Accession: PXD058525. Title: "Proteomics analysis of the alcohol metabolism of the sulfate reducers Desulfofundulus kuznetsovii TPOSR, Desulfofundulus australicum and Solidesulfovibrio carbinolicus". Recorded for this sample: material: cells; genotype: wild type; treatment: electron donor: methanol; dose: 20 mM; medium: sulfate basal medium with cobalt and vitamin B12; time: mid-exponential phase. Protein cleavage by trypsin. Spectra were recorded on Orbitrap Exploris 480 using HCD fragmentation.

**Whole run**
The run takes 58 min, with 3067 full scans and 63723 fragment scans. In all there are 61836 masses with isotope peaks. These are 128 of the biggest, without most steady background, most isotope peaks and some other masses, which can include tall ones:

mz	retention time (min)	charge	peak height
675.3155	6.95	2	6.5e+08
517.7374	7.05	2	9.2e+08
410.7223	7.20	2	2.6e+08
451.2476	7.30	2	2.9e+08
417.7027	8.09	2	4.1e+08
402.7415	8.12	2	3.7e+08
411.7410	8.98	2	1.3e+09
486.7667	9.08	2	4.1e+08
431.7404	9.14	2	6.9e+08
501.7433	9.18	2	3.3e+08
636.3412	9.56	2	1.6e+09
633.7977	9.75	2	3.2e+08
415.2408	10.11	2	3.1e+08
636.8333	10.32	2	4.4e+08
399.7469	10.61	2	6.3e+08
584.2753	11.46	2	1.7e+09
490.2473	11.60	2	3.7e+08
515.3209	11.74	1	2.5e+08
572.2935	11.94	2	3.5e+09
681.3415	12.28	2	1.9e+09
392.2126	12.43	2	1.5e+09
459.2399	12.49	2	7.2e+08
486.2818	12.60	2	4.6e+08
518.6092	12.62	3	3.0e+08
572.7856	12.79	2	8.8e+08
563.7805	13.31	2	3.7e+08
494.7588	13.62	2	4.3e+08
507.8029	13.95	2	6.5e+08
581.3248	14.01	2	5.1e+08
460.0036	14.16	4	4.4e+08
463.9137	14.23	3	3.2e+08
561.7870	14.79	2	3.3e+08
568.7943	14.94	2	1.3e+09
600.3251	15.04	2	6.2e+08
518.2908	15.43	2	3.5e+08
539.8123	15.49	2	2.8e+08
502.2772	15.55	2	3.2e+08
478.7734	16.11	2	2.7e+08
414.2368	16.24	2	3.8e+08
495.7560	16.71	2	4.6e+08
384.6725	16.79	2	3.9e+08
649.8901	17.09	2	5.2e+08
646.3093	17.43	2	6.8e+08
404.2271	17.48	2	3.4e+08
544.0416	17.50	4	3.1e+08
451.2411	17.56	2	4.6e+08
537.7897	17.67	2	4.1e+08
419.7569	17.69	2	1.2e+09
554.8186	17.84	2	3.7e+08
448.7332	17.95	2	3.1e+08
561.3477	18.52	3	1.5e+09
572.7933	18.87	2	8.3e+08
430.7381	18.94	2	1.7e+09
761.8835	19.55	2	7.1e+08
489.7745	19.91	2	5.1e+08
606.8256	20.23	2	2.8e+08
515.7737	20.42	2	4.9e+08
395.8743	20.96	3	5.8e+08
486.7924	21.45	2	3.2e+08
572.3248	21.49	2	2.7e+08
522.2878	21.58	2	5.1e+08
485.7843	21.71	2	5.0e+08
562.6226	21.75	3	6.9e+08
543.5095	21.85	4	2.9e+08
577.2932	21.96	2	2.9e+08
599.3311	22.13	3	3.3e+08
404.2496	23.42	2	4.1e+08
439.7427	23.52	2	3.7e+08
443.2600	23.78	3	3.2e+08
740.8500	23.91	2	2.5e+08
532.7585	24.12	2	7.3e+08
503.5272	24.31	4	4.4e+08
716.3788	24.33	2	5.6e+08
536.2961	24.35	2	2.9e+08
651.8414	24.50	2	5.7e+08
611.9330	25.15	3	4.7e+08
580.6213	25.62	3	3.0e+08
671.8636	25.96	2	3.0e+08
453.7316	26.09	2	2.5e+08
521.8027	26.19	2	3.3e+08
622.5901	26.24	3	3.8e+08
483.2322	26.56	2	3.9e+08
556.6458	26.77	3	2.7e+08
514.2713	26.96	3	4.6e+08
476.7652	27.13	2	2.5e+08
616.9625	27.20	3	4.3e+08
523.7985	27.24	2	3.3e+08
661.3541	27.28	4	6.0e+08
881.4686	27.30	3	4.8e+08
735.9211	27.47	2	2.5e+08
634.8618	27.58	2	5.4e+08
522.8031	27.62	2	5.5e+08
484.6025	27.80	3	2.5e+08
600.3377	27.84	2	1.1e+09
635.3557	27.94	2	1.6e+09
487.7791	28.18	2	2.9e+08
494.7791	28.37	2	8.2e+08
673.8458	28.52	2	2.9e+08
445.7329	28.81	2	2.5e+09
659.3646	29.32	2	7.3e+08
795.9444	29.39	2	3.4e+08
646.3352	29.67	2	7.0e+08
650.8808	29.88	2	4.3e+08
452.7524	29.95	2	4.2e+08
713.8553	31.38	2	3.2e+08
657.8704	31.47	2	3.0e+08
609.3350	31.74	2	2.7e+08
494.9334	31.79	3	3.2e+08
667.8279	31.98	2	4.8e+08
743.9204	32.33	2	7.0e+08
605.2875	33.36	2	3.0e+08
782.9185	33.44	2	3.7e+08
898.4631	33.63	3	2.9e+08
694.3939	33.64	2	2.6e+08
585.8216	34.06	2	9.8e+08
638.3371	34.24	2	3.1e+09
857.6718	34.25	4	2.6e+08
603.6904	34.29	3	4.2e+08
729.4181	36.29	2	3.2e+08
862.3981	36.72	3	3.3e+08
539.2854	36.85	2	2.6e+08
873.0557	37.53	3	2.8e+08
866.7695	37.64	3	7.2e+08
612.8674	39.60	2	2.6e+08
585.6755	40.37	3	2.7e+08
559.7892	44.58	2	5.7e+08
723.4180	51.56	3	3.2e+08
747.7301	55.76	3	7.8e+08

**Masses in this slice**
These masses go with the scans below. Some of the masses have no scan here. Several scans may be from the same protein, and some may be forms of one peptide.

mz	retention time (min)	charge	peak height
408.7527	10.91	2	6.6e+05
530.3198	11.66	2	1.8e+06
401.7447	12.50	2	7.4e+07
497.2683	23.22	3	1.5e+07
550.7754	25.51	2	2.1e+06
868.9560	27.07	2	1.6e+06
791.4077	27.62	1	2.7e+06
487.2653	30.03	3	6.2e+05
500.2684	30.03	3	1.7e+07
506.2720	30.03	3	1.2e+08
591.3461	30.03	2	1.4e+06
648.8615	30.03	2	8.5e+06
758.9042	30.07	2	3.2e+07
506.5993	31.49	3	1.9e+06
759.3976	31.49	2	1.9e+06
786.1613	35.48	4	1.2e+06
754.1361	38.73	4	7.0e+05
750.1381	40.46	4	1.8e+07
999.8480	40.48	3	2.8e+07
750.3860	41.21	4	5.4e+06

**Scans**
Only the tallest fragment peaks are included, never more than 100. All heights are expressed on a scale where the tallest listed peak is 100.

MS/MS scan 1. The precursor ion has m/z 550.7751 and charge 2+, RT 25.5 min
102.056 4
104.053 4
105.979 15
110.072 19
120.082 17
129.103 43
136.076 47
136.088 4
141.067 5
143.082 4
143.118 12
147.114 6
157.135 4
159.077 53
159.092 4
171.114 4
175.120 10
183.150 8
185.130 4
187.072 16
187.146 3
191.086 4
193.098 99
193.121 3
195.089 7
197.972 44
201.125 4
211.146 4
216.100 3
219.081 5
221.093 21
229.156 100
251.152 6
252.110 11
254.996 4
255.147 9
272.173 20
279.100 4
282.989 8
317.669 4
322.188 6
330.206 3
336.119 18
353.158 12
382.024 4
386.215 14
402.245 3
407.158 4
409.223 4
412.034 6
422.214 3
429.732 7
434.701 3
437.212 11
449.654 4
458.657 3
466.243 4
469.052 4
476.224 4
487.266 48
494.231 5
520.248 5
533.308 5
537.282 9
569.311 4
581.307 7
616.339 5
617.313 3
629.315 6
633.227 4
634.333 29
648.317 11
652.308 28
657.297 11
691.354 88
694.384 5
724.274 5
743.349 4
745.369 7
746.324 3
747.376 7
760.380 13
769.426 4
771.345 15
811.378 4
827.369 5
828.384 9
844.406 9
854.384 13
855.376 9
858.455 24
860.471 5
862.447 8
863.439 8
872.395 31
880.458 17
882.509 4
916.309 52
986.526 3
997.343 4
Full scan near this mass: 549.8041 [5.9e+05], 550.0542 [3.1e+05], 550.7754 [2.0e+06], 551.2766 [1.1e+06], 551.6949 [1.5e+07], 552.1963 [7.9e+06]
Peak assignments: 110.07 (immonium H), 136.08 (immonium Y), 193.10 (a2), 211.15 (y2-H2O), 221.09 (b2), 229.16 (y2), 322.19 (internal-ALH), 330.21 (y3), 336.12 (b3), 353.16 (internal-HNT), 407.16 (b4), 466.24 (internal-LHNT), 476.22 (b9-H2O 2+), 520.25 (b5), 581.31 (y5), 657.30 (b6), 743.35 (a7), 771.35 (b7), 854.38 (b8-H2O), 862.45 (y8-H2O), 872.40 (b8), 880.46 (y8)
Peptide: GYDALHNTPL
Probability correct: 0.99
Protein: 4Fe-4S dicluster domain-containing protein (C3Y92_00575, A0A4V0YQC4, Solidesulfovibrio carbinolicus)

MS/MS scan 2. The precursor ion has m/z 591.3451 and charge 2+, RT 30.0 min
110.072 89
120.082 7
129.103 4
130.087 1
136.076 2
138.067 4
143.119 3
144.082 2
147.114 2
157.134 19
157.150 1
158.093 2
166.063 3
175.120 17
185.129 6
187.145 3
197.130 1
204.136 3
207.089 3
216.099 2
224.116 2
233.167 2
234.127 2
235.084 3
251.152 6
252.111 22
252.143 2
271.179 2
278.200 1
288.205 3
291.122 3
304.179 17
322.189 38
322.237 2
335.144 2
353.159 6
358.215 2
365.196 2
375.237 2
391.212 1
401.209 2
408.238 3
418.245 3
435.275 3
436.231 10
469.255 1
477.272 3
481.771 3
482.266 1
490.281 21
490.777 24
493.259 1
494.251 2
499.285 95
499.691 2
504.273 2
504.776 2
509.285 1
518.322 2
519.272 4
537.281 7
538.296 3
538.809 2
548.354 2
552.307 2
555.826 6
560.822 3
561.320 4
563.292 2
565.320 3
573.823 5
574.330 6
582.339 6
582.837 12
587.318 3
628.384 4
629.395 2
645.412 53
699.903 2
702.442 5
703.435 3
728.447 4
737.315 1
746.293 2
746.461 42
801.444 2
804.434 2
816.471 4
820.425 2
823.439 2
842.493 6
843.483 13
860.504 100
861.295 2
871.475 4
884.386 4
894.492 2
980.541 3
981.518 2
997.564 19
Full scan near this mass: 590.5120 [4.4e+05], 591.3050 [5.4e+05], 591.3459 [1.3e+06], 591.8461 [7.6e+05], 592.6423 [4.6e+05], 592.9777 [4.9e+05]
Peak assignments: 110.07 (immonium H), 120.08 (immonium F), 157.13 (a2), 158.09 (y1-NH3), 175.12 (y1), 185.13 (b2), 216.10 (internal-NT), 224.12 (internal-HN-CO), 251.15 (internal-LH), 252.11 (internal-HN), 271.18 (y2-NH3), 288.21 (y2), 304.18 (b3-H2O), 322.19 (b3), 353.16 (internal-HNT), 358.22 (internal-PLF), 365.20 (internal-LHN), 408.24 (a4), 418.25 (y3-NH3), 435.28 (y3), 436.23 (b4), 490.28 (y8-H2O 2+), 490.78 (y8-NH3 2+), 499.29 (y8 2+), 509.29 (a5), 519.27 (b5-H2O), 537.28 (b5), 548.35 (y4), 555.83 (y9 2+), 582.34 (prec-H2O 2+), 582.84 (prec-NH3 2+), 628.38 (y5-NH3), 645.41 (y5), 728.45 (y6-H2O), 746.46 (y6), 842.49 (y7-H2O), 843.48 (y7-NH3), 860.50 (y7), 894.49 (b8), 980.54 (y8-NH3), 997.56 (y8)
Peptide: ALHNTPLFIR
Probability correct: 0.99
Protein: 4Fe-4S dicluster domain-containing protein (C3Y92_00575, A0A4V0YQC4, Solidesulfovibrio carbinolicus)

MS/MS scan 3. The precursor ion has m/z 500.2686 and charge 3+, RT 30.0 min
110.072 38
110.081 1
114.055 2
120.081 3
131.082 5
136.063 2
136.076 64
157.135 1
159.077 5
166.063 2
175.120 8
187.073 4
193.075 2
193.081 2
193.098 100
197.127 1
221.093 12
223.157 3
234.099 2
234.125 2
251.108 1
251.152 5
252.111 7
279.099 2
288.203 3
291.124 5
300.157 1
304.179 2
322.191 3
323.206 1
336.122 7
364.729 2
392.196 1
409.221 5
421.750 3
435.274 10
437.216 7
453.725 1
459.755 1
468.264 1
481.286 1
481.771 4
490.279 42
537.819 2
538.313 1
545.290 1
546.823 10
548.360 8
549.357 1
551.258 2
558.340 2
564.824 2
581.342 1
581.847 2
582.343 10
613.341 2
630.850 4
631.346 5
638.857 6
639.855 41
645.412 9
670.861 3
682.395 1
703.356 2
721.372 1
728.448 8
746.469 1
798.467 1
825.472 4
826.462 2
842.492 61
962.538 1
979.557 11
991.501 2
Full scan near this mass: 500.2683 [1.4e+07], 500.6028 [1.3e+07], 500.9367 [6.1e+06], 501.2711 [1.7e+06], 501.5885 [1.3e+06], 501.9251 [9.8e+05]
Compared with scan 2, this peptide measures about 317.11 Da heavier. The two peak together, so the shorter may have broken off the longer in the ion source. Shared peaks include scan 2's y1, y2, y3, y4 and y5.
Peak assignments: 110.07 (immonium H), 120.08 (immonium F), 136.08 (immonium Y), 159.08 (internal-DA-CO), 175.12 (y1), 187.07 (internal-DA), 193.10 (a2), 221.09 (b2), 223.16 (internal-LH-CO), 251.15 (internal-LH), 252.11 (internal-HN), 279.10 (internal-YD), 288.20 (y2), 300.16 (internal-DAL), 322.19 (internal-ALH), 323.21 (y5 2+), 336.12 (b3), 364.73 (y6 2+), 421.75 (y7 2+), 435.27 (y3), 437.22 (internal-DALH), 481.77 (y8-NH3 2+), 490.28 (y8 2+), 537.82 (y9-H2O 2+), 538.31 (y9-NH3 2+), 546.82 (y9 2+), 548.36 (y4), 582.34 (y10 2+), 630.85 (y11-H2O 2+), 631.35 (y11-NH3 2+), 639.86 (y11 2+), 645.41 (y5), 728.45 (y6), 825.47 (y7-NH3), 842.49 (y7), 962.54 (y8-NH3), 979.56 (y8)
Peptide: GYDALHNT[-18.0106]PLFIR
Probability correct: 0.90
Protein: 4Fe-4S dicluster domain-containing protein (C3Y92_00575, A0A4V0YQC4, Solidesulfovibrio carbinolicus)

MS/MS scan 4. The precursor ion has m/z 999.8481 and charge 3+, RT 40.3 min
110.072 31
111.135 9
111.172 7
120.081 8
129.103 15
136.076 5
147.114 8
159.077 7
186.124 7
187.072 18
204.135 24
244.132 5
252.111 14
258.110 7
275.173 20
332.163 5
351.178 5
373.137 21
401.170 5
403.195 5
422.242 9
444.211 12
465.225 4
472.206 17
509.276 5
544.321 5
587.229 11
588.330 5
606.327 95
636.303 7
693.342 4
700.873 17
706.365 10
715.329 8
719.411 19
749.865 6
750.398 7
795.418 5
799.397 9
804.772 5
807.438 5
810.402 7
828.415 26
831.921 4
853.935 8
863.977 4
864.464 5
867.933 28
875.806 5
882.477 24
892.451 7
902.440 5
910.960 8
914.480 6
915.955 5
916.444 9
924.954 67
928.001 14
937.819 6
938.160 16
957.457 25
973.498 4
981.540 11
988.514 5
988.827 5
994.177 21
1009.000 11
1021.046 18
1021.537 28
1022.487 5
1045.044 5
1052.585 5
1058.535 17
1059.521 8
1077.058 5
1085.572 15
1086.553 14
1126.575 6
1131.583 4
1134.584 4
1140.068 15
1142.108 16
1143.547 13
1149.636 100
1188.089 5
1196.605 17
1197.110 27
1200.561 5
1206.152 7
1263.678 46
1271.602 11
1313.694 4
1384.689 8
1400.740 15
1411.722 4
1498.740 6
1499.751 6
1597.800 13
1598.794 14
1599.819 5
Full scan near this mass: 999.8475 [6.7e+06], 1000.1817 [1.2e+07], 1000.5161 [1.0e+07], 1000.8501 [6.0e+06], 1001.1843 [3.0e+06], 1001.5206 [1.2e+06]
Peak assignments: 110.07 (immonium H), 120.08 (immonium F), 129.10 (y1-H2O), 136.08 (immonium Y), 147.11 (y1), 159.08 (a2), 186.12 (y2-H2O), 187.07 (b2), 204.14 (y2), 244.13 (internal-DK), 252.11 (internal-HN), 258.11 (b3), 275.17 (y3), 332.16 (internal-PSF), 351.18 (internal-NVH), 373.14 (b4), 401.17 (internal-ADVD), 422.24 (y4), 444.21 (a5), 465.23 (internal-NVHN), 472.21 (b5), 509.28 (y5), 587.23 (b6), 606.33 (y6), 636.30 (b12 2+), 700.87 (y13 2+), 715.33 (b7), 719.41 (y7), 749.87 (b14 2+), 799.40 (b15 2+), 807.44 (y15 2+), 810.40 (b8-H2O), 828.42 (b8), 863.98 (y16 2+), 864.46 (y8-H2O), 867.93 (b16 2+), 882.48 (y8), 915.96 (b17-H2O 2+), 916.44 (b17-NH3 2+), 924.95 (b17 2+), 928.00 (y18 2+), 937.82 (y26 3+), 938.16 (y26 3+ 13C), 957.46 (b9), 981.54 (y9), 994.18 (prec-NH3 3+), 1009.00 (b19 2+), 1021.05 (y19 2+), 1052.59 (y10), 1058.54 (b20 2+), 1077.06 (y20-NH3 2+), 1085.57 (y20 2+), 1140.07 (b21 2+), 1142.11 (y21 2+), 1143.55 (b10), 1149.64 (y11), 1188.09 (b22-NH3 2+), 1196.61 (b22 2+), 1197.11 (b22 2+ 13C), 1200.56 (b11), 1206.15 (y22 2+), 1263.68 (y12), 1271.60 (b12), 1384.69 (b13), 1400.74 (y13), 1597.80 (b15), 1598.79 (b15 13C)
Peptide: GEADVDKLEWGALNVHNPAVYLPSFAGK
Probability correct: 0.99
Protein: 4Fe-4S dicluster domain-containing protein (C3Y92_00575, A0A4V0YQC4, Solidesulfovibrio carbinolicus)

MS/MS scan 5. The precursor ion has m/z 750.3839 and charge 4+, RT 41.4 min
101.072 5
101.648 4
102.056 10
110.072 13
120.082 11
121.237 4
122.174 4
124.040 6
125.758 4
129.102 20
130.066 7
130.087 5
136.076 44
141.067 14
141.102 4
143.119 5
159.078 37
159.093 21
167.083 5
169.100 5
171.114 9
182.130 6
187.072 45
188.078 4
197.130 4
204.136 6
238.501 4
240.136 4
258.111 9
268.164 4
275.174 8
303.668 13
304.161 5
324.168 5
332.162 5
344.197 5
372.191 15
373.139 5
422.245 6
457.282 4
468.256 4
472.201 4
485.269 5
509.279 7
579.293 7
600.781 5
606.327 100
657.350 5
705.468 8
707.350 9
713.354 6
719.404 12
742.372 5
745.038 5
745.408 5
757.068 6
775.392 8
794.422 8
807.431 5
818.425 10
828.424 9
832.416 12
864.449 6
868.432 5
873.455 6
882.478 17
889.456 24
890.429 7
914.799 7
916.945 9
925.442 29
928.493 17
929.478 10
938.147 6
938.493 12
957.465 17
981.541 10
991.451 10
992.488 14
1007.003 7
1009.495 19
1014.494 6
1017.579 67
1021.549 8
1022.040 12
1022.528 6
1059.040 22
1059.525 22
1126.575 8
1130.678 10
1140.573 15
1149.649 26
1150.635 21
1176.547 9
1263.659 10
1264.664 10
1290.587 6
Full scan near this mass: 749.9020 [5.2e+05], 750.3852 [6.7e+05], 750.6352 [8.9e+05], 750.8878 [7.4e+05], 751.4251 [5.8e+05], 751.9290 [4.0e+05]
Against scan 4, this peptide measures about 0.98 Da heavier. Shared peaks include scan 4's y3, y4, y5, y6, y7, y8, y9 and y11. Moved by the same mass, divided by the ion's charge: scan 4's b17 2+ to 925.44, b19 2+ to 1009.50, b20 2+ to 1059.04, b21 2+ to 1140.57, y12 to 1264.66.
Peak assignments: 102.06 (immonium E), 110.07 (immonium H), 120.08 (immonium F), 129.10 (y1-H2O), 130.09 (y1-NH3), 136.08 (immonium Y), 141.10 (internal-PA-CO), 143.12 (internal-AV-CO), 159.08 (a2), 159.09 (immonium W), 169.10 (internal-PA), 171.11 (internal-AV), 187.07 (b2), 204.14 (y2), 258.11 (b3), 275.17 (y3), 303.67 (y6 2+), 332.16 (internal-PSF), 373.14 (b4), 422.25 (y4), 472.20 (b5), 509.28 (y5), 600.78 (b11 2+), 606.33 (y6), 719.40 (y7), 742.37 (y14-NH3 2+), 828.42 (b8), 864.45 (y16 2+), 882.48 (y8), 916.95 (b17-NH3 2+), 925.44 (b17 2+), 928.49 (y18 2+), 938.15 (y26 3+), 957.47 (b9), 981.54 (y9), 1009.50 (b19 2+), 1021.55 (y19 2+), 1059.04 (b20 2+), 1140.57 (b21 2+), 1149.65 (y11), 1264.66 (y12)
Peptide: GEADVDKLEWGALNVHN[+0.9840]PAVYLPSFAGK
Probability correct: 0.70
Also possible: GEADVDKLEWGALN[+0.9840]VHNPAVYLPSFAGK 0.20
Positional isomers that this scan does not fully resolve.
Protein: 4Fe-4S dicluster domain-containing protein (C3Y92_00575, A0A4V0YQC4, Solidesulfovibrio carbinolicus)

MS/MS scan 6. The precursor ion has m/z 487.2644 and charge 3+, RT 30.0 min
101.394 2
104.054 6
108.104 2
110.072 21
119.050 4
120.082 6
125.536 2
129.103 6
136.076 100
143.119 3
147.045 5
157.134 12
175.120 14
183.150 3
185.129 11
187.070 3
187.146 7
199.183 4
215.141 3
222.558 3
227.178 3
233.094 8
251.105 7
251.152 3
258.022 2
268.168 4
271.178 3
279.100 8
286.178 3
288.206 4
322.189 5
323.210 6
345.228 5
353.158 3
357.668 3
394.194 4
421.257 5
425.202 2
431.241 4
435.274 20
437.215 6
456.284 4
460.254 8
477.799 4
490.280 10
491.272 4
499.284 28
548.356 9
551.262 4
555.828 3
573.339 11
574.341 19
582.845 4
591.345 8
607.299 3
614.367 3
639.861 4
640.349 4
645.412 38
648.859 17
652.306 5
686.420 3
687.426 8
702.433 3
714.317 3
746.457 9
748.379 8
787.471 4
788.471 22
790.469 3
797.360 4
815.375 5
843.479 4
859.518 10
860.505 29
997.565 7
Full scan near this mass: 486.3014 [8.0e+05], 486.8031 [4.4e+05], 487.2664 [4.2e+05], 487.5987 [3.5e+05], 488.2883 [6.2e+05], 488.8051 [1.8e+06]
Against scan 2, this peptide measures about 278.10 Da heavier. The two peak together, so the shorter may have broken off the longer in the ion source. Shared peaks include that scan's y3, y4, y5, y6, y7, y8, y8 2+ and y9 2+. Moved by the same mass: scan 2's b4 to 714.32 (b6 here), b5 to 815.38 (b7 here).
Peak assignments: 110.07 (immonium H), 120.08 (immonium F), 136.08 (immonium Y), 157.13 (internal-AL-CO), 175.12 (y1), 185.13 (internal-AL), 187.07 (internal-DA), 251.11 (a2), 251.15 (internal-LH), 271.18 (y2-NH3), 279.10 (b2), 288.21 (y2), 322.19 (internal-ALH), 323.21 (y5 2+), 353.16 (internal-HNT), 357.67 (b6 2+), 435.27 (y3), 437.22 (internal-DALH), 490.28 (y8-H2O 2+), 499.28 (y8 2+), 548.36 (y4), 555.83 (y9 2+), 591.35 (y10 2+), 639.86 (y11-H2O 2+), 640.35 (y11-NH3 2+), 645.41 (y5), 648.86 (y11 2+), 714.32 (b6), 746.46 (y6), 797.36 (b7-H2O), 815.38 (b7), 843.48 (y7-NH3), 860.51 (y7), 997.57 (y8)
Peptide: YDALHNTPLFIR
Probability correct: 0.99
Protein: 4Fe-4S dicluster domain-containing protein (C3Y92_00575, A0A4V0YQC4, Solidesulfovibrio carbinolicus)

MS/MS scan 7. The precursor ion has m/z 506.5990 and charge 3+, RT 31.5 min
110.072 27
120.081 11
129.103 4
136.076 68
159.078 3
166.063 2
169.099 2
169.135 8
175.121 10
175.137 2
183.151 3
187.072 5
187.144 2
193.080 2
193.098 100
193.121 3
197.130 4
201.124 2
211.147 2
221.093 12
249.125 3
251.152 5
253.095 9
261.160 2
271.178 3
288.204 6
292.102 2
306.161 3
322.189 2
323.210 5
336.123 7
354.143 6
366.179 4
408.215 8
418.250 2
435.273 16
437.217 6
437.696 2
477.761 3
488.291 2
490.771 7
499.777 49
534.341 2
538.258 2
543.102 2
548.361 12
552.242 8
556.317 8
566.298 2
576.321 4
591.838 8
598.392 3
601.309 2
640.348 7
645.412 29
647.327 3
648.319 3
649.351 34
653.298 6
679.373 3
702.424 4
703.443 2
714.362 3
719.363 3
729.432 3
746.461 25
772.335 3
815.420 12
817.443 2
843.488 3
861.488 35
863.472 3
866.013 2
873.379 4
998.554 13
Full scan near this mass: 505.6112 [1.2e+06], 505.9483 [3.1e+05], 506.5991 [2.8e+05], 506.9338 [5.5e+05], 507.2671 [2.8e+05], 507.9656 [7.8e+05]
Relative to scan 3, this peptide measures about 18.99 Da heavier. Shared peaks include that scan's b2, b3, y1, y2, y3, y4, y5 and y5 2+. Moved by the same mass, divided by the ion's charge: that scan's y7 to 861.49, y8 to 998.55, y8 2+ to 499.78, y9 2+ to 556.32, y10 2+ to 591.84.
Peak assignments: 110.07 (immonium H), 120.08 (immonium F), 136.08 (immonium Y), 159.08 (internal-DA-CO), 175.12 (y1), 183.15 (internal-PL-CO), 187.07 (internal-DA), 193.10 (a2), 211.15 (internal-PL), 221.09 (b2), 251.15 (internal-LH), 253.10 (internal-HN[+0.9840]), 261.16 (internal-LF), 271.18 (y2-NH3), 288.20 (y2), 322.19 (internal-ALH), 323.21 (y5 2+), 336.12 (b3), 354.14 (internal-HN[+0.9840]T), 366.18 (internal-LHN[+0.9840]), 418.25 (y3-NH3), 435.27 (y3), 437.22 (internal-DALH), 490.77 (y8-H2O 2+), 499.78 (y8 2+), 548.36 (y4), 556.32 (y9 2+), 591.84 (y10 2+), 640.35 (y11-H2O 2+), 645.41 (y5), 649.35 (y11 2+), 729.43 (y6-NH3), 746.46 (y6), 772.34 (b7), 861.49 (y7), 873.38 (b8), 998.55 (y8)
Peptide: GYDALHN[+0.9840]TPLFIR
Probability correct: 0.99
Protein: 4Fe-4S dicluster domain-containing protein (C3Y92_00575, A0A4V0YQC4, Solidesulfovibrio carbinolicus)

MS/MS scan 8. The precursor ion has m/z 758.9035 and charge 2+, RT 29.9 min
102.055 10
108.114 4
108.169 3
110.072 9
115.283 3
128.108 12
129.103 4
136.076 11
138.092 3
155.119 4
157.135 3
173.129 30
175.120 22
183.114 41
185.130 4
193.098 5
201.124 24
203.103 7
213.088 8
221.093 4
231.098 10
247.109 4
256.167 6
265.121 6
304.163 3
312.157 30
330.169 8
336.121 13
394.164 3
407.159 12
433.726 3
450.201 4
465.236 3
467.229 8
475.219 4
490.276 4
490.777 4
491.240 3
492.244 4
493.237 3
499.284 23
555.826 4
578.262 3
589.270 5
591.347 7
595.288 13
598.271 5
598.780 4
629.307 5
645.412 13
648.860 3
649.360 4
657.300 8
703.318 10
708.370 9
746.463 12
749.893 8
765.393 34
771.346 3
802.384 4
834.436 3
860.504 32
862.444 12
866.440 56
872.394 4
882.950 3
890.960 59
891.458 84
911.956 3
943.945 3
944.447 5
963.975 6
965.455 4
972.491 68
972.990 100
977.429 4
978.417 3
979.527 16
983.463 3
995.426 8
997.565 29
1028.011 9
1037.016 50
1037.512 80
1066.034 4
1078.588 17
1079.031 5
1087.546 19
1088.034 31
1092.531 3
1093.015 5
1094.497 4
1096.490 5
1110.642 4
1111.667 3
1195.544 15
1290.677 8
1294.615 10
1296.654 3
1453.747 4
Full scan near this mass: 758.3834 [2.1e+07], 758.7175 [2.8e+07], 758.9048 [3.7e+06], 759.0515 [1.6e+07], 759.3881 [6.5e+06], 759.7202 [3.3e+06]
Relative to scan 7, the neutral mass is about 0.98 Da lighter. Shared peaks include scan 7's b2, b3, y1, y5 and y6. Shifted by that mass, divided by the ion's charge: that scan's b7 to 771.35, b8 to 872.39, y7 to 860.50, y8 to 997.57, y8 2+ to 499.28.
Peak assignments: 110.07 (immonium H), 136.08 (immonium Y), 175.12 (y1), 193.10 (a2), 221.09 (b2), 336.12 (b3), 407.16 (b4), 490.28 (y8-H2O 2+), 490.78 (y8-NH3 2+), 499.28 (y8 2+), 555.83 (y9 2+), 591.35 (y10 2+), 629.31 (a6), 645.41 (y5), 648.86 (y11 2+), 649.36 (y11 2+ 13C), 657.30 (b6), 746.46 (y6), 749.89 (prec-H2O 2+), 771.35 (b7), 860.50 (y7), 872.39 (b8), 997.57 (y8), 1110.64 (y9)
Peptide: GYDALHNTPLFIR
Probability correct: 0.99
Protein: 4Fe-4S dicluster domain-containing protein (C3Y92_00575, A0A4V0YQC4, Solidesulfovibrio carbinolicus)
Likely interfering peptide: VTEYGGGRYPDVITGLQYER [z=3] - 201.12 (b2), 304.16 (y2), 330.17 (b3), 467.23 (y3), 595.29 (y4), 708.37 (y5), 765.39 (y6), 866.44 (y7), 979.53 (y8), 983.46 (b9), 1078.59 (y9), 1195.54 (b11), 1290.68 (y11), 1294.62 (b12), 1453.75 (y12)

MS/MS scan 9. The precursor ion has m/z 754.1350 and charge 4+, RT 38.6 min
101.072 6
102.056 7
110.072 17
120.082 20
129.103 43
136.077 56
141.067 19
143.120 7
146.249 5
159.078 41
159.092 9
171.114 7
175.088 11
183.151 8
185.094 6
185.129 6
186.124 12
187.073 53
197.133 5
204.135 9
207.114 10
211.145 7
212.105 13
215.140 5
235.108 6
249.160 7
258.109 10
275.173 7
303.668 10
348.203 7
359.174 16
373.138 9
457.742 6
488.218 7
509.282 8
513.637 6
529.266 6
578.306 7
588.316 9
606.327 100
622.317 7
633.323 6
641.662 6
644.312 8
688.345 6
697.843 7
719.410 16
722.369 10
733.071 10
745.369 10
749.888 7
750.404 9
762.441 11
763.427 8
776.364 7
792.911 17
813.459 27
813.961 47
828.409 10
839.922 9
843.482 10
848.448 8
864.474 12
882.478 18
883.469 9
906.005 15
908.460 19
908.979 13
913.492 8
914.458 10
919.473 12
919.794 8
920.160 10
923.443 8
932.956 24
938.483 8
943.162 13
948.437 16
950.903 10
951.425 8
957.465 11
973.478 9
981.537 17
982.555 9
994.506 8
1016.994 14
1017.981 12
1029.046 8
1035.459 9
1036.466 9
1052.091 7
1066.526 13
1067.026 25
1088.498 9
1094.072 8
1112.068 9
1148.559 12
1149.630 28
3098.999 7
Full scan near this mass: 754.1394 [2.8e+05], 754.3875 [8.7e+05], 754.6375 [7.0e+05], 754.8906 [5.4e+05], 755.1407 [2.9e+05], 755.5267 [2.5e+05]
Peak assignments: 102.06 (immonium E), 110.07 (immonium H), 120.08 (immonium F), 129.10 (y1-H2O), 136.08 (immonium Y), 143.12 (internal-AV-CO), 159.08 (a2), 159.09 (immonium W), 171.11 (internal-AV), 183.15 (internal-LP-CO), 185.09 (internal-PS), 185.13 (internal-AL), 186.12 (y2-H2O), 187.07 (b2), 204.14 (y2), 207.11 (internal-SF-CO), 211.15 (internal-LP), 212.11 (internal-NP), 235.11 (internal-SF), 258.11 (b3), 275.17 (y3), 303.67 (y6 2+), 373.14 (b4), 588.32 (y6-H2O), 606.33 (y6), 719.41 (y7), 749.89 (prec-NH3 4+), 750.40 (y14 2+), 828.41 (b8), 864.47 (y8-H2O), 882.48 (y8), 919.47 (y25 3+), 932.96 (b17 2+), 943.16 (y26 3+), 957.47 (b9), 981.54 (y9), 1016.99 (b19 2+), 1029.05 (y19 2+), 1066.53 (b20 2+), 1067.03 (b20 2+ 13C), 1149.63 (y11)
Peptide: GEADVDKLEW[+15.9949]GALNVHNPAVYLPSFAGK
Probability correct: 0.35
Protein: 4Fe-4S dicluster domain-containing protein (C3Y92_00575, A0A4V0YQC4, Solidesulfovibrio carbinolicus), if the peptide is right

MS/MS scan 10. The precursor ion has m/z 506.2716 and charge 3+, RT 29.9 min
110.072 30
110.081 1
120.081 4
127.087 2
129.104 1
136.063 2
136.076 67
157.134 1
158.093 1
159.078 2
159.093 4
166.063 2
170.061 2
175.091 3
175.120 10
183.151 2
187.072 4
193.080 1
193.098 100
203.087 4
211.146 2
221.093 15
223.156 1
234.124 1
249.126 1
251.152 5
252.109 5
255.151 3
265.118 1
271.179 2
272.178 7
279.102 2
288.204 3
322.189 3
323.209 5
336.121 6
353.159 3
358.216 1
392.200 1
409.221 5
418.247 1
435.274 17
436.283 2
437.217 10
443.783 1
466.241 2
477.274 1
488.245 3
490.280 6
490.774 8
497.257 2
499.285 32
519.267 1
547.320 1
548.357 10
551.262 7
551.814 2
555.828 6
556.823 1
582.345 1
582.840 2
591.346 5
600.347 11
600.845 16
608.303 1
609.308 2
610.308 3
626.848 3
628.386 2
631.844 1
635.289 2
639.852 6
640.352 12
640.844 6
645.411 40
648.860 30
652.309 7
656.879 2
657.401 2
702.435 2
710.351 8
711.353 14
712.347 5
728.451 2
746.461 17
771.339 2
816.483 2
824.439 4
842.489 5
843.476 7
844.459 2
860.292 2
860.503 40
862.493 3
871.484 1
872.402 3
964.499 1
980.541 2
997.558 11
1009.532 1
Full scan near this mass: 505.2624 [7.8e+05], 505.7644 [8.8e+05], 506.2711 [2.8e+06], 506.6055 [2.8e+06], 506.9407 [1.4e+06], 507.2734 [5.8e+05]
Same neutral mass as scan 8, at another charge and at about the same time. The peaks in common include scan 8's y5, y6, y7, y8, y8 2+, y9 2+, y10 2+ and y11 2+.
Peak assignments: 110.07 (immonium H), 120.08 (immonium F), 136.08 (immonium Y), 158.09 (y1-NH3), 159.08 (internal-DA-CO), 175.12 (y1), 183.15 (internal-PL-CO), 187.07 (internal-DA), 193.10 (a2), 211.15 (internal-PL), 221.09 (b2), 223.16 (internal-LH-CO), 251.15 (internal-LH), 252.11 (internal-HN), 271.18 (y2-NH3), 288.20 (y2), 322.19 (internal-ALH), 323.21 (y5 2+), 336.12 (b3), 353.16 (internal-HNT), 358.22 (internal-PLF), 418.25 (y3-NH3), 435.27 (y3), 437.22 (internal-DALH), 466.24 (internal-LHNT), 490.28 (y8-H2O 2+), 490.77 (y8-NH3 2+), 499.29 (y8 2+), 548.36 (y4), 555.83 (y9 2+), 582.35 (y10-H2O 2+), 591.35 (y10 2+), 628.39 (y5-NH3), 639.85 (y11-H2O 2+), 640.35 (y11-NH3 2+), 645.41 (y5), 648.86 (y11 2+), 728.45 (y6-H2O), 746.46 (y6), 771.34 (b7), 842.49 (y7-H2O), 843.48 (y7-NH3), 860.50 (y7), 872.40 (b8), 980.54 (y8-NH3), 997.56 (y8)
Peptide: GYDALHNTPLFIR
Probability correct: 0.99
Protein: 4Fe-4S dicluster domain-containing protein (C3Y92_00575, A0A4V0YQC4, Solidesulfovibrio carbinolicus)

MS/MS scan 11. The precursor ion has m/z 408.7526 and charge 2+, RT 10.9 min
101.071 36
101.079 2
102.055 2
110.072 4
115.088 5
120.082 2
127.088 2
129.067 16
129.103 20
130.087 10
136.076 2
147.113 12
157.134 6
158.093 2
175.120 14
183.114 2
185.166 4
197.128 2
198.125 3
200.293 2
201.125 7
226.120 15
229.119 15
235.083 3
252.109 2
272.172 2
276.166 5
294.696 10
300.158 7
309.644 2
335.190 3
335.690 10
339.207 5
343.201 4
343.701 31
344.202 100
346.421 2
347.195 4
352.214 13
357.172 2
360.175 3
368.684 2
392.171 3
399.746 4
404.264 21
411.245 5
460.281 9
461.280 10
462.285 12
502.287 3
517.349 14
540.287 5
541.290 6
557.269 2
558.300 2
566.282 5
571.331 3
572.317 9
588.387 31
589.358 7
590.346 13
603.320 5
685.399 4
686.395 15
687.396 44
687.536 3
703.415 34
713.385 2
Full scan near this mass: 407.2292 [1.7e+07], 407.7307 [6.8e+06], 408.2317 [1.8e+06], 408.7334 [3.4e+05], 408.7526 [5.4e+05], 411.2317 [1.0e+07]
Peak assignments: 158.09 (y1-NH3), 175.12 (y1), 201.13 (a2), 229.12 (b2), 276.17 (y2), 294.70 (y5 2+), 300.16 (b3), 343.20 (y6-H2O 2+), 343.70 (y6-NH3 2+), 352.21 (y6 2+), 399.75 (prec-H2O 2+), 404.26 (y3), 517.35 (y4), 588.39 (y5), 685.40 (y6-H2O), 686.40 (y6-NH3), 703.42 (y6)
Peptide: LDALKTR
Probability correct: 0.95
Protein: 4Fe-4S dicluster domain-containing protein (C3Y92_00575, A0A4V0YQC4, Solidesulfovibrio carbinolicus)

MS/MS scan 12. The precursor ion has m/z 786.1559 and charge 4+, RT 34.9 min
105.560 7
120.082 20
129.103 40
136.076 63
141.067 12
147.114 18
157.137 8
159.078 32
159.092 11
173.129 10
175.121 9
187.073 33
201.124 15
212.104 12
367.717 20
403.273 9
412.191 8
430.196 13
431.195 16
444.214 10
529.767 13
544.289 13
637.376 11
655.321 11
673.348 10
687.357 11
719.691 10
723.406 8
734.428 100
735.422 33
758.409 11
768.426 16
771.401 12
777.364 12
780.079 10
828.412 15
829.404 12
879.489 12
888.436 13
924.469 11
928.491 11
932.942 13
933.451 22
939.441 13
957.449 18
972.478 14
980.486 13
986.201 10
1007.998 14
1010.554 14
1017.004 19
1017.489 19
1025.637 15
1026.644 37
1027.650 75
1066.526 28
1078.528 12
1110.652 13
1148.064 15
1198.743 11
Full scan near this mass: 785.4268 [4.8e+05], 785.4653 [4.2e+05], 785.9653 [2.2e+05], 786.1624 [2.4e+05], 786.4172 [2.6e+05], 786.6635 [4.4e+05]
Peak assignments: 120.08 (immonium F), 129.10 (y1-H2O), 136.08 (immonium Y), 147.11 (y1), 159.08 (a2), 159.09 (immonium W), 187.07 (b2), 212.10 (internal-NP), 367.72 (y7 2+), 403.27 (y4), 637.38 (y6), 734.43 (y7), 828.41 (b8), 879.49 (y16 2+), 932.94 (b17 2+), 933.45 (b17 2+ 13C), 939.44 (b9-H2O), 957.45 (b9), 972.48 (b18-H2O 2+), 1008.00 (b19-H2O 2+), 1010.55 (y9), 1017.00 (b19 2+), 1066.53 (b20 2+), 1148.06 (b21 2+)
Peptide: GEADVDKLEWGALNVH[+15.9949]NPAVYLPSFAGKK
Probability correct: 0.20
Also possible: GEADVDKLEW[+15.9949]GALNVHNPAVYLPSFAGKK 0.15
Positional isomers that this scan does not fully resolve.
Protein: 4Fe-4S dicluster domain-containing protein (C3Y92_00575, A0A4V0YQC4, Solidesulfovibrio carbinolicus), if the peptide is right

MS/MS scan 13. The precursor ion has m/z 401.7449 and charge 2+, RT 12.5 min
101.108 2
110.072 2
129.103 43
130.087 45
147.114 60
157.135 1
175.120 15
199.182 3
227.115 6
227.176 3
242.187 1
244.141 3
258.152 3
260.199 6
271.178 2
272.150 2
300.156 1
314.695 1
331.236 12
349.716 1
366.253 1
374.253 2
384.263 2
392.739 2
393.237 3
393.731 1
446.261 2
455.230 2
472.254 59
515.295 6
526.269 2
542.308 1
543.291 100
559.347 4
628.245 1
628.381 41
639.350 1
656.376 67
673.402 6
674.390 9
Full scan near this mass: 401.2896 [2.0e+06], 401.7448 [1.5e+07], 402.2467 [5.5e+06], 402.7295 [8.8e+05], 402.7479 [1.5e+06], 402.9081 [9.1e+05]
Peak assignments: 101.11 (immonium K), 129.10 (y1-H2O), 130.09 (y1-NH3), 147.11 (y1), 227.12 (b2-NH3), 242.19 (y2-H2O), 244.14 (b2), 260.20 (y2), 272.15 (b5 2+), 300.16 (internal-LDA), 331.24 (y3), 349.72 (y6-NH3 2+), 392.74 (prec-H2O 2+), 446.26 (y4), 455.23 (b4-NH3), 472.25 (b4), 515.30 (a5), 526.27 (b5-NH3), 543.29 (b5), 559.35 (y5), 628.38 (a6), 639.35 (b6-NH3), 656.38 (b6)
Peptide: SRLDALK
Probability correct: 0.99
Protein: 4Fe-4S dicluster domain-containing protein (C3Y92_00575, A0A4V0YQC4, Solidesulfovibrio carbinolicus)

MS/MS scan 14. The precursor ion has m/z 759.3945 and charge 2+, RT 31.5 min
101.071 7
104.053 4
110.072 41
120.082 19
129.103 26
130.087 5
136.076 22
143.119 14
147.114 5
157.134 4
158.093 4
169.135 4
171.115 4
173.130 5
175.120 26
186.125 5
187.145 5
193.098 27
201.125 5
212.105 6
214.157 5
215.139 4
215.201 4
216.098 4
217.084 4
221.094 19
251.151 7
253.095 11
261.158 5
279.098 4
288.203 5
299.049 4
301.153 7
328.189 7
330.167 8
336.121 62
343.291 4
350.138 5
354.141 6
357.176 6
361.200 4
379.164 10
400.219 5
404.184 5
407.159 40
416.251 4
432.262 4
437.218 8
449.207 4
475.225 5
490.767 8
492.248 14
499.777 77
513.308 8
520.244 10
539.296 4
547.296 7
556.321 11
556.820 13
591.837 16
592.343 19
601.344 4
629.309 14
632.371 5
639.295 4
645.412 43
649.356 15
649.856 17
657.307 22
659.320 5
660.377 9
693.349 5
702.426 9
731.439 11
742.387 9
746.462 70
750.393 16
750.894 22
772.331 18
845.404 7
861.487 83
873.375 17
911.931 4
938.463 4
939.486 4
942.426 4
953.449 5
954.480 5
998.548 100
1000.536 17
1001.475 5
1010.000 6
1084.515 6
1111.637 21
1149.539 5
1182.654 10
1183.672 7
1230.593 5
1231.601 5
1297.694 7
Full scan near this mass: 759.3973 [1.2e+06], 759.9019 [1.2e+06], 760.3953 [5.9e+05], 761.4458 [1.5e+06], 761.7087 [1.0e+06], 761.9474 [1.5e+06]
The same neutral mass as scan 7, at another charge and at about the same time. Recurring here: scan 7's y5, y6, y7, y8, y8 2+, y9 2+, y10 2+ and y11 2+.
Peak assignments: 110.07 (immonium H), 120.08 (immonium F), 136.08 (immonium Y), 158.09 (y1-NH3), 175.12 (y1), 193.10 (a2), 217.08 (internal-N[+0.9840]T), 221.09 (b2), 251.15 (internal-LH), 253.10 (internal-HN[+0.9840]), 279.10 (internal-YD), 288.20 (y2), 336.12 (b3), 350.14 (internal-YDA), 354.14 (internal-HN[+0.9840]T), 379.16 (a4), 407.16 (b4), 437.22 (internal-DALH), 490.77 (y8-H2O 2+), 492.25 (a5), 499.78 (y8 2+), 520.24 (b5), 556.32 (y9 2+), 556.82 (y9 2+ 13C), 591.84 (y10 2+), 592.34 (y10 2+ 13C), 629.31 (a6), 639.30 (b6-H2O), 645.41 (y5), 649.36 (y11 2+), 649.86 (y11 2+ 13C), 657.31 (b6), 746.46 (y6), 750.39 (prec-H2O 2+), 750.89 (prec-H2O 2+ 13C), 772.33 (b7), 861.49 (y7), 873.38 (b8), 998.55 (y8), 1111.64 (y9), 1230.59 (b11), 1231.60 (b11 13C), 1297.69 (y11)
Peptide: GYDALHN[+0.9840]TPLFIR
Probability correct: 0.99
Protein: 4Fe-4S dicluster domain-containing protein (C3Y92_00575, A0A4V0YQC4, Solidesulfovibrio carbinolicus)

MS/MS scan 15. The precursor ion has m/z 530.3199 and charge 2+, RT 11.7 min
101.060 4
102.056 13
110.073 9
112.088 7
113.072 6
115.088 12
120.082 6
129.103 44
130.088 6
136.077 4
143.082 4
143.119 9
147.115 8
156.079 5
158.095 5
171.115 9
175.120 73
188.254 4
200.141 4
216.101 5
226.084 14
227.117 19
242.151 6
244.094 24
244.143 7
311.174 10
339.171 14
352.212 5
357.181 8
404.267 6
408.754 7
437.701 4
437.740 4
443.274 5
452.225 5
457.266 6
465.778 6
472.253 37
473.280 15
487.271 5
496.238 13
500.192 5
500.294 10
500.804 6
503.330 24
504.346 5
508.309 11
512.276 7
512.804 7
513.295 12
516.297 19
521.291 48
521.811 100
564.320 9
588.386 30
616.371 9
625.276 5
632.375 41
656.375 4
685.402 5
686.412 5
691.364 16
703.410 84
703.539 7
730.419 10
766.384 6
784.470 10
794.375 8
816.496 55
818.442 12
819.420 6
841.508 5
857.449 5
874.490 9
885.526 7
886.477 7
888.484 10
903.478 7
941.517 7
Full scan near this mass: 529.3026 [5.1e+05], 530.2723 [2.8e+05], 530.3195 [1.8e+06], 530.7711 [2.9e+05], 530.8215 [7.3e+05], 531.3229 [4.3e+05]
Against scan 11, this peptide measures about 243.13 Da heavier. The peaks in common include that scan's y1, y3, y5, y6 and y6 2+. Shifted by that mass: that scan's b2 to 472.25 (b4 here).
Peak assignments: 112.09 (immonium R-NH3), 158.10 (y1-NH3), 175.12 (y1), 227.12 (b2-NH3), 244.14 (b2), 352.21 (y6 2+), 404.27 (y3), 408.75 (y7 2+), 472.25 (b4), 521.81 (prec-NH3 2+), 588.39 (y5), 656.38 (b6), 685.40 (y6-H2O), 703.41 (y6), 784.47 (b7), 816.50 (y7), 885.53 (b8)
Peptide: SRLDALKTR
Probability correct: 0.99
Protein: 4Fe-4S dicluster domain-containing protein (C3Y92_00575, A0A4V0YQC4, Solidesulfovibrio carbinolicus)

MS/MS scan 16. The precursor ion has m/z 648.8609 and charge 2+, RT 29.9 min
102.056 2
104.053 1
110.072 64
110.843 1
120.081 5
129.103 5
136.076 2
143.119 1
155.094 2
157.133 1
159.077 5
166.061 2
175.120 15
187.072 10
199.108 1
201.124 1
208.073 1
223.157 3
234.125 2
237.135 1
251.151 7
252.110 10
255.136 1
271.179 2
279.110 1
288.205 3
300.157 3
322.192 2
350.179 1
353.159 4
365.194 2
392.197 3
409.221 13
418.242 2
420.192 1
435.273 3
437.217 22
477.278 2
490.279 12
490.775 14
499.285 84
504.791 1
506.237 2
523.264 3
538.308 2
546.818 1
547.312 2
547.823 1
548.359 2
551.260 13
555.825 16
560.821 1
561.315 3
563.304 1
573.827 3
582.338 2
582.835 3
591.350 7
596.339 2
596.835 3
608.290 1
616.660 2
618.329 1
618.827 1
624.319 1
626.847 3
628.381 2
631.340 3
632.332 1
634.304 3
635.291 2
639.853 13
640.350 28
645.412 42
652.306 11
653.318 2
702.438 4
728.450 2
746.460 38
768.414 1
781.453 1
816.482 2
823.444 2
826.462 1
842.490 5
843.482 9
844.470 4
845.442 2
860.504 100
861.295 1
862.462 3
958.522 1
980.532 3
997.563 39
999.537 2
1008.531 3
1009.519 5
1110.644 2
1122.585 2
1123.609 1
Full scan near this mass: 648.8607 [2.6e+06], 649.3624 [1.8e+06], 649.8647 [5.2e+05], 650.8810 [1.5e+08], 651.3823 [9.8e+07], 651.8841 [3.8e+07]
Against scan 2, the neutral mass is about 115.03 Da heavier. The two peak together, so the shorter may have broken off the longer in the ion source. Recurring here: that scan's y3, y4, y5, y6, y7, y8, y8 2+ and y9 2+. Shifted by that mass: that scan's b2 to 300.16 (b3 here), b3 to 437.22 (b4 here), b4 to 551.26 (b5 here), b5 to 652.31 (b6 here), b8 to 1009.52 (b9 here).
Peak assignments: 110.07 (immonium H), 120.08 (immonium F), 159.08 (a2), 175.12 (y1), 187.07 (b2), 199.11 (internal-TP), 223.16 (internal-LH-CO), 251.15 (internal-LH), 252.11 (internal-HN), 271.18 (y2-NH3), 288.21 (y2), 300.16 (b3), 322.19 (internal-ALH), 353.16 (internal-HNT), 365.19 (internal-LHN), 409.22 (a4), 435.27 (y3), 437.22 (b4), 490.28 (y8-H2O 2+), 490.78 (y8-NH3 2+), 499.29 (y8 2+), 523.26 (a5), 546.82 (y9-H2O 2+), 547.31 (y9-NH3 2+), 548.36 (y4), 551.26 (b5), 555.83 (y9 2+), 582.34 (y10-H2O 2+), 582.84 (y10-NH3 2+), 591.35 (y10 2+), 628.38 (y5-NH3), 634.30 (b6-H2O), 639.85 (prec-H2O 2+), 640.35 (prec-NH3 2+), 645.41 (y5), 652.31 (b6), 728.45 (y6-H2O), 746.46 (y6), 842.49 (y7-H2O), 843.48 (y7-NH3), 860.50 (y7), 980.53 (y8-NH3), 997.56 (y8), 1009.52 (b9), 1110.64 (y9)
Peptide: DALHNTPLFIR
Probability correct: 0.99
Protein: 4Fe-4S dicluster domain-containing protein (C3Y92_00575, A0A4V0YQC4, Solidesulfovibrio carbinolicus)

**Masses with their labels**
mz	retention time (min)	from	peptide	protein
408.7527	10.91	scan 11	LDALKTR	4Fe-4S dicluster domain-containing protein (A0A4V0YQC4)
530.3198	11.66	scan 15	SRLDALKTR	4Fe-4S dicluster domain-containing protein (A0A4V0YQC4)
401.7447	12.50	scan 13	SRLDALK	4Fe-4S dicluster domain-containing protein (A0A4V0YQC4)
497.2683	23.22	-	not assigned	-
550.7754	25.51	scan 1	GYDALHNTPL	4Fe-4S dicluster domain-containing protein (A0A4V0YQC4)
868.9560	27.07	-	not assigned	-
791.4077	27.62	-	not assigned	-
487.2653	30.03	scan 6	YDALHNTPLFIR	4Fe-4S dicluster domain-containing protein (A0A4V0YQC4)
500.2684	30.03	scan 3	GYDALHNT[-18.0106]PLFIR	4Fe-4S dicluster domain-containing protein (A0A4V0YQC4)
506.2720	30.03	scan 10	GYDALHNTPLFIR	4Fe-4S dicluster domain-containing protein (A0A4V0YQC4)
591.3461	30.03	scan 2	ALHNTPLFIR	4Fe-4S dicluster domain-containing protein (A0A4V0YQC4)
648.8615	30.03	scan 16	DALHNTPLFIR	4Fe-4S dicluster domain-containing protein (A0A4V0YQC4)
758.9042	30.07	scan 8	GYDALHNTPLFIR	4Fe-4S dicluster domain-containing protein (A0A4V0YQC4)
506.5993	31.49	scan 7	GYDALHN[+0.9840]TPLFIR	4Fe-4S dicluster domain-containing protein (A0A4V0YQC4)
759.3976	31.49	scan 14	GYDALHN[+0.9840]TPLFIR	4Fe-4S dicluster domain-containing protein (A0A4V0YQC4)
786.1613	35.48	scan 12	GEADVDKLEWGALNVH[+15.9949]NPAVYLPSFAGKK (only a guess)	4Fe-4S dicluster domain-containing protein (A0A4V0YQC4), if the peptide is right
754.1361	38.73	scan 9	GEADVDKLEW[+15.9949]GALNVHNPAVYLPSFAGK (only a guess)	4Fe-4S dicluster domain-containing protein (A0A4V0YQC4), if the peptide is right
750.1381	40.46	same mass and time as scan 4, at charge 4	GEADVDKLEWGALNVHNPAVYLPSFAGK	4Fe-4S dicluster domain-containing protein (A0A4V0YQC4)
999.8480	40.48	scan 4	GEADVDKLEWGALNVHNPAVYLPSFAGK	4Fe-4S dicluster domain-containing protein (A0A4V0YQC4)
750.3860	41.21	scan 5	GEADVDKLEWGALNVHN[+0.9840]PAVYLPSFAGK (site uncertain)	4Fe-4S dicluster domain-containing protein (A0A4V0YQC4)

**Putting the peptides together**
- Scans 1, 2, 3, 4, 5, 6, 7, 8, 10, 11, 13, 14, 15 and 16: 9 peptides of 4Fe-4S dicluster domain-containing protein (C3Y92_00575, A0A4V0YQC4, Solidesulfovibrio carbinolicus). These scans cover residues 2-10 and 27-67 of its 323 residues. Scans 9 and 12 may belong here too.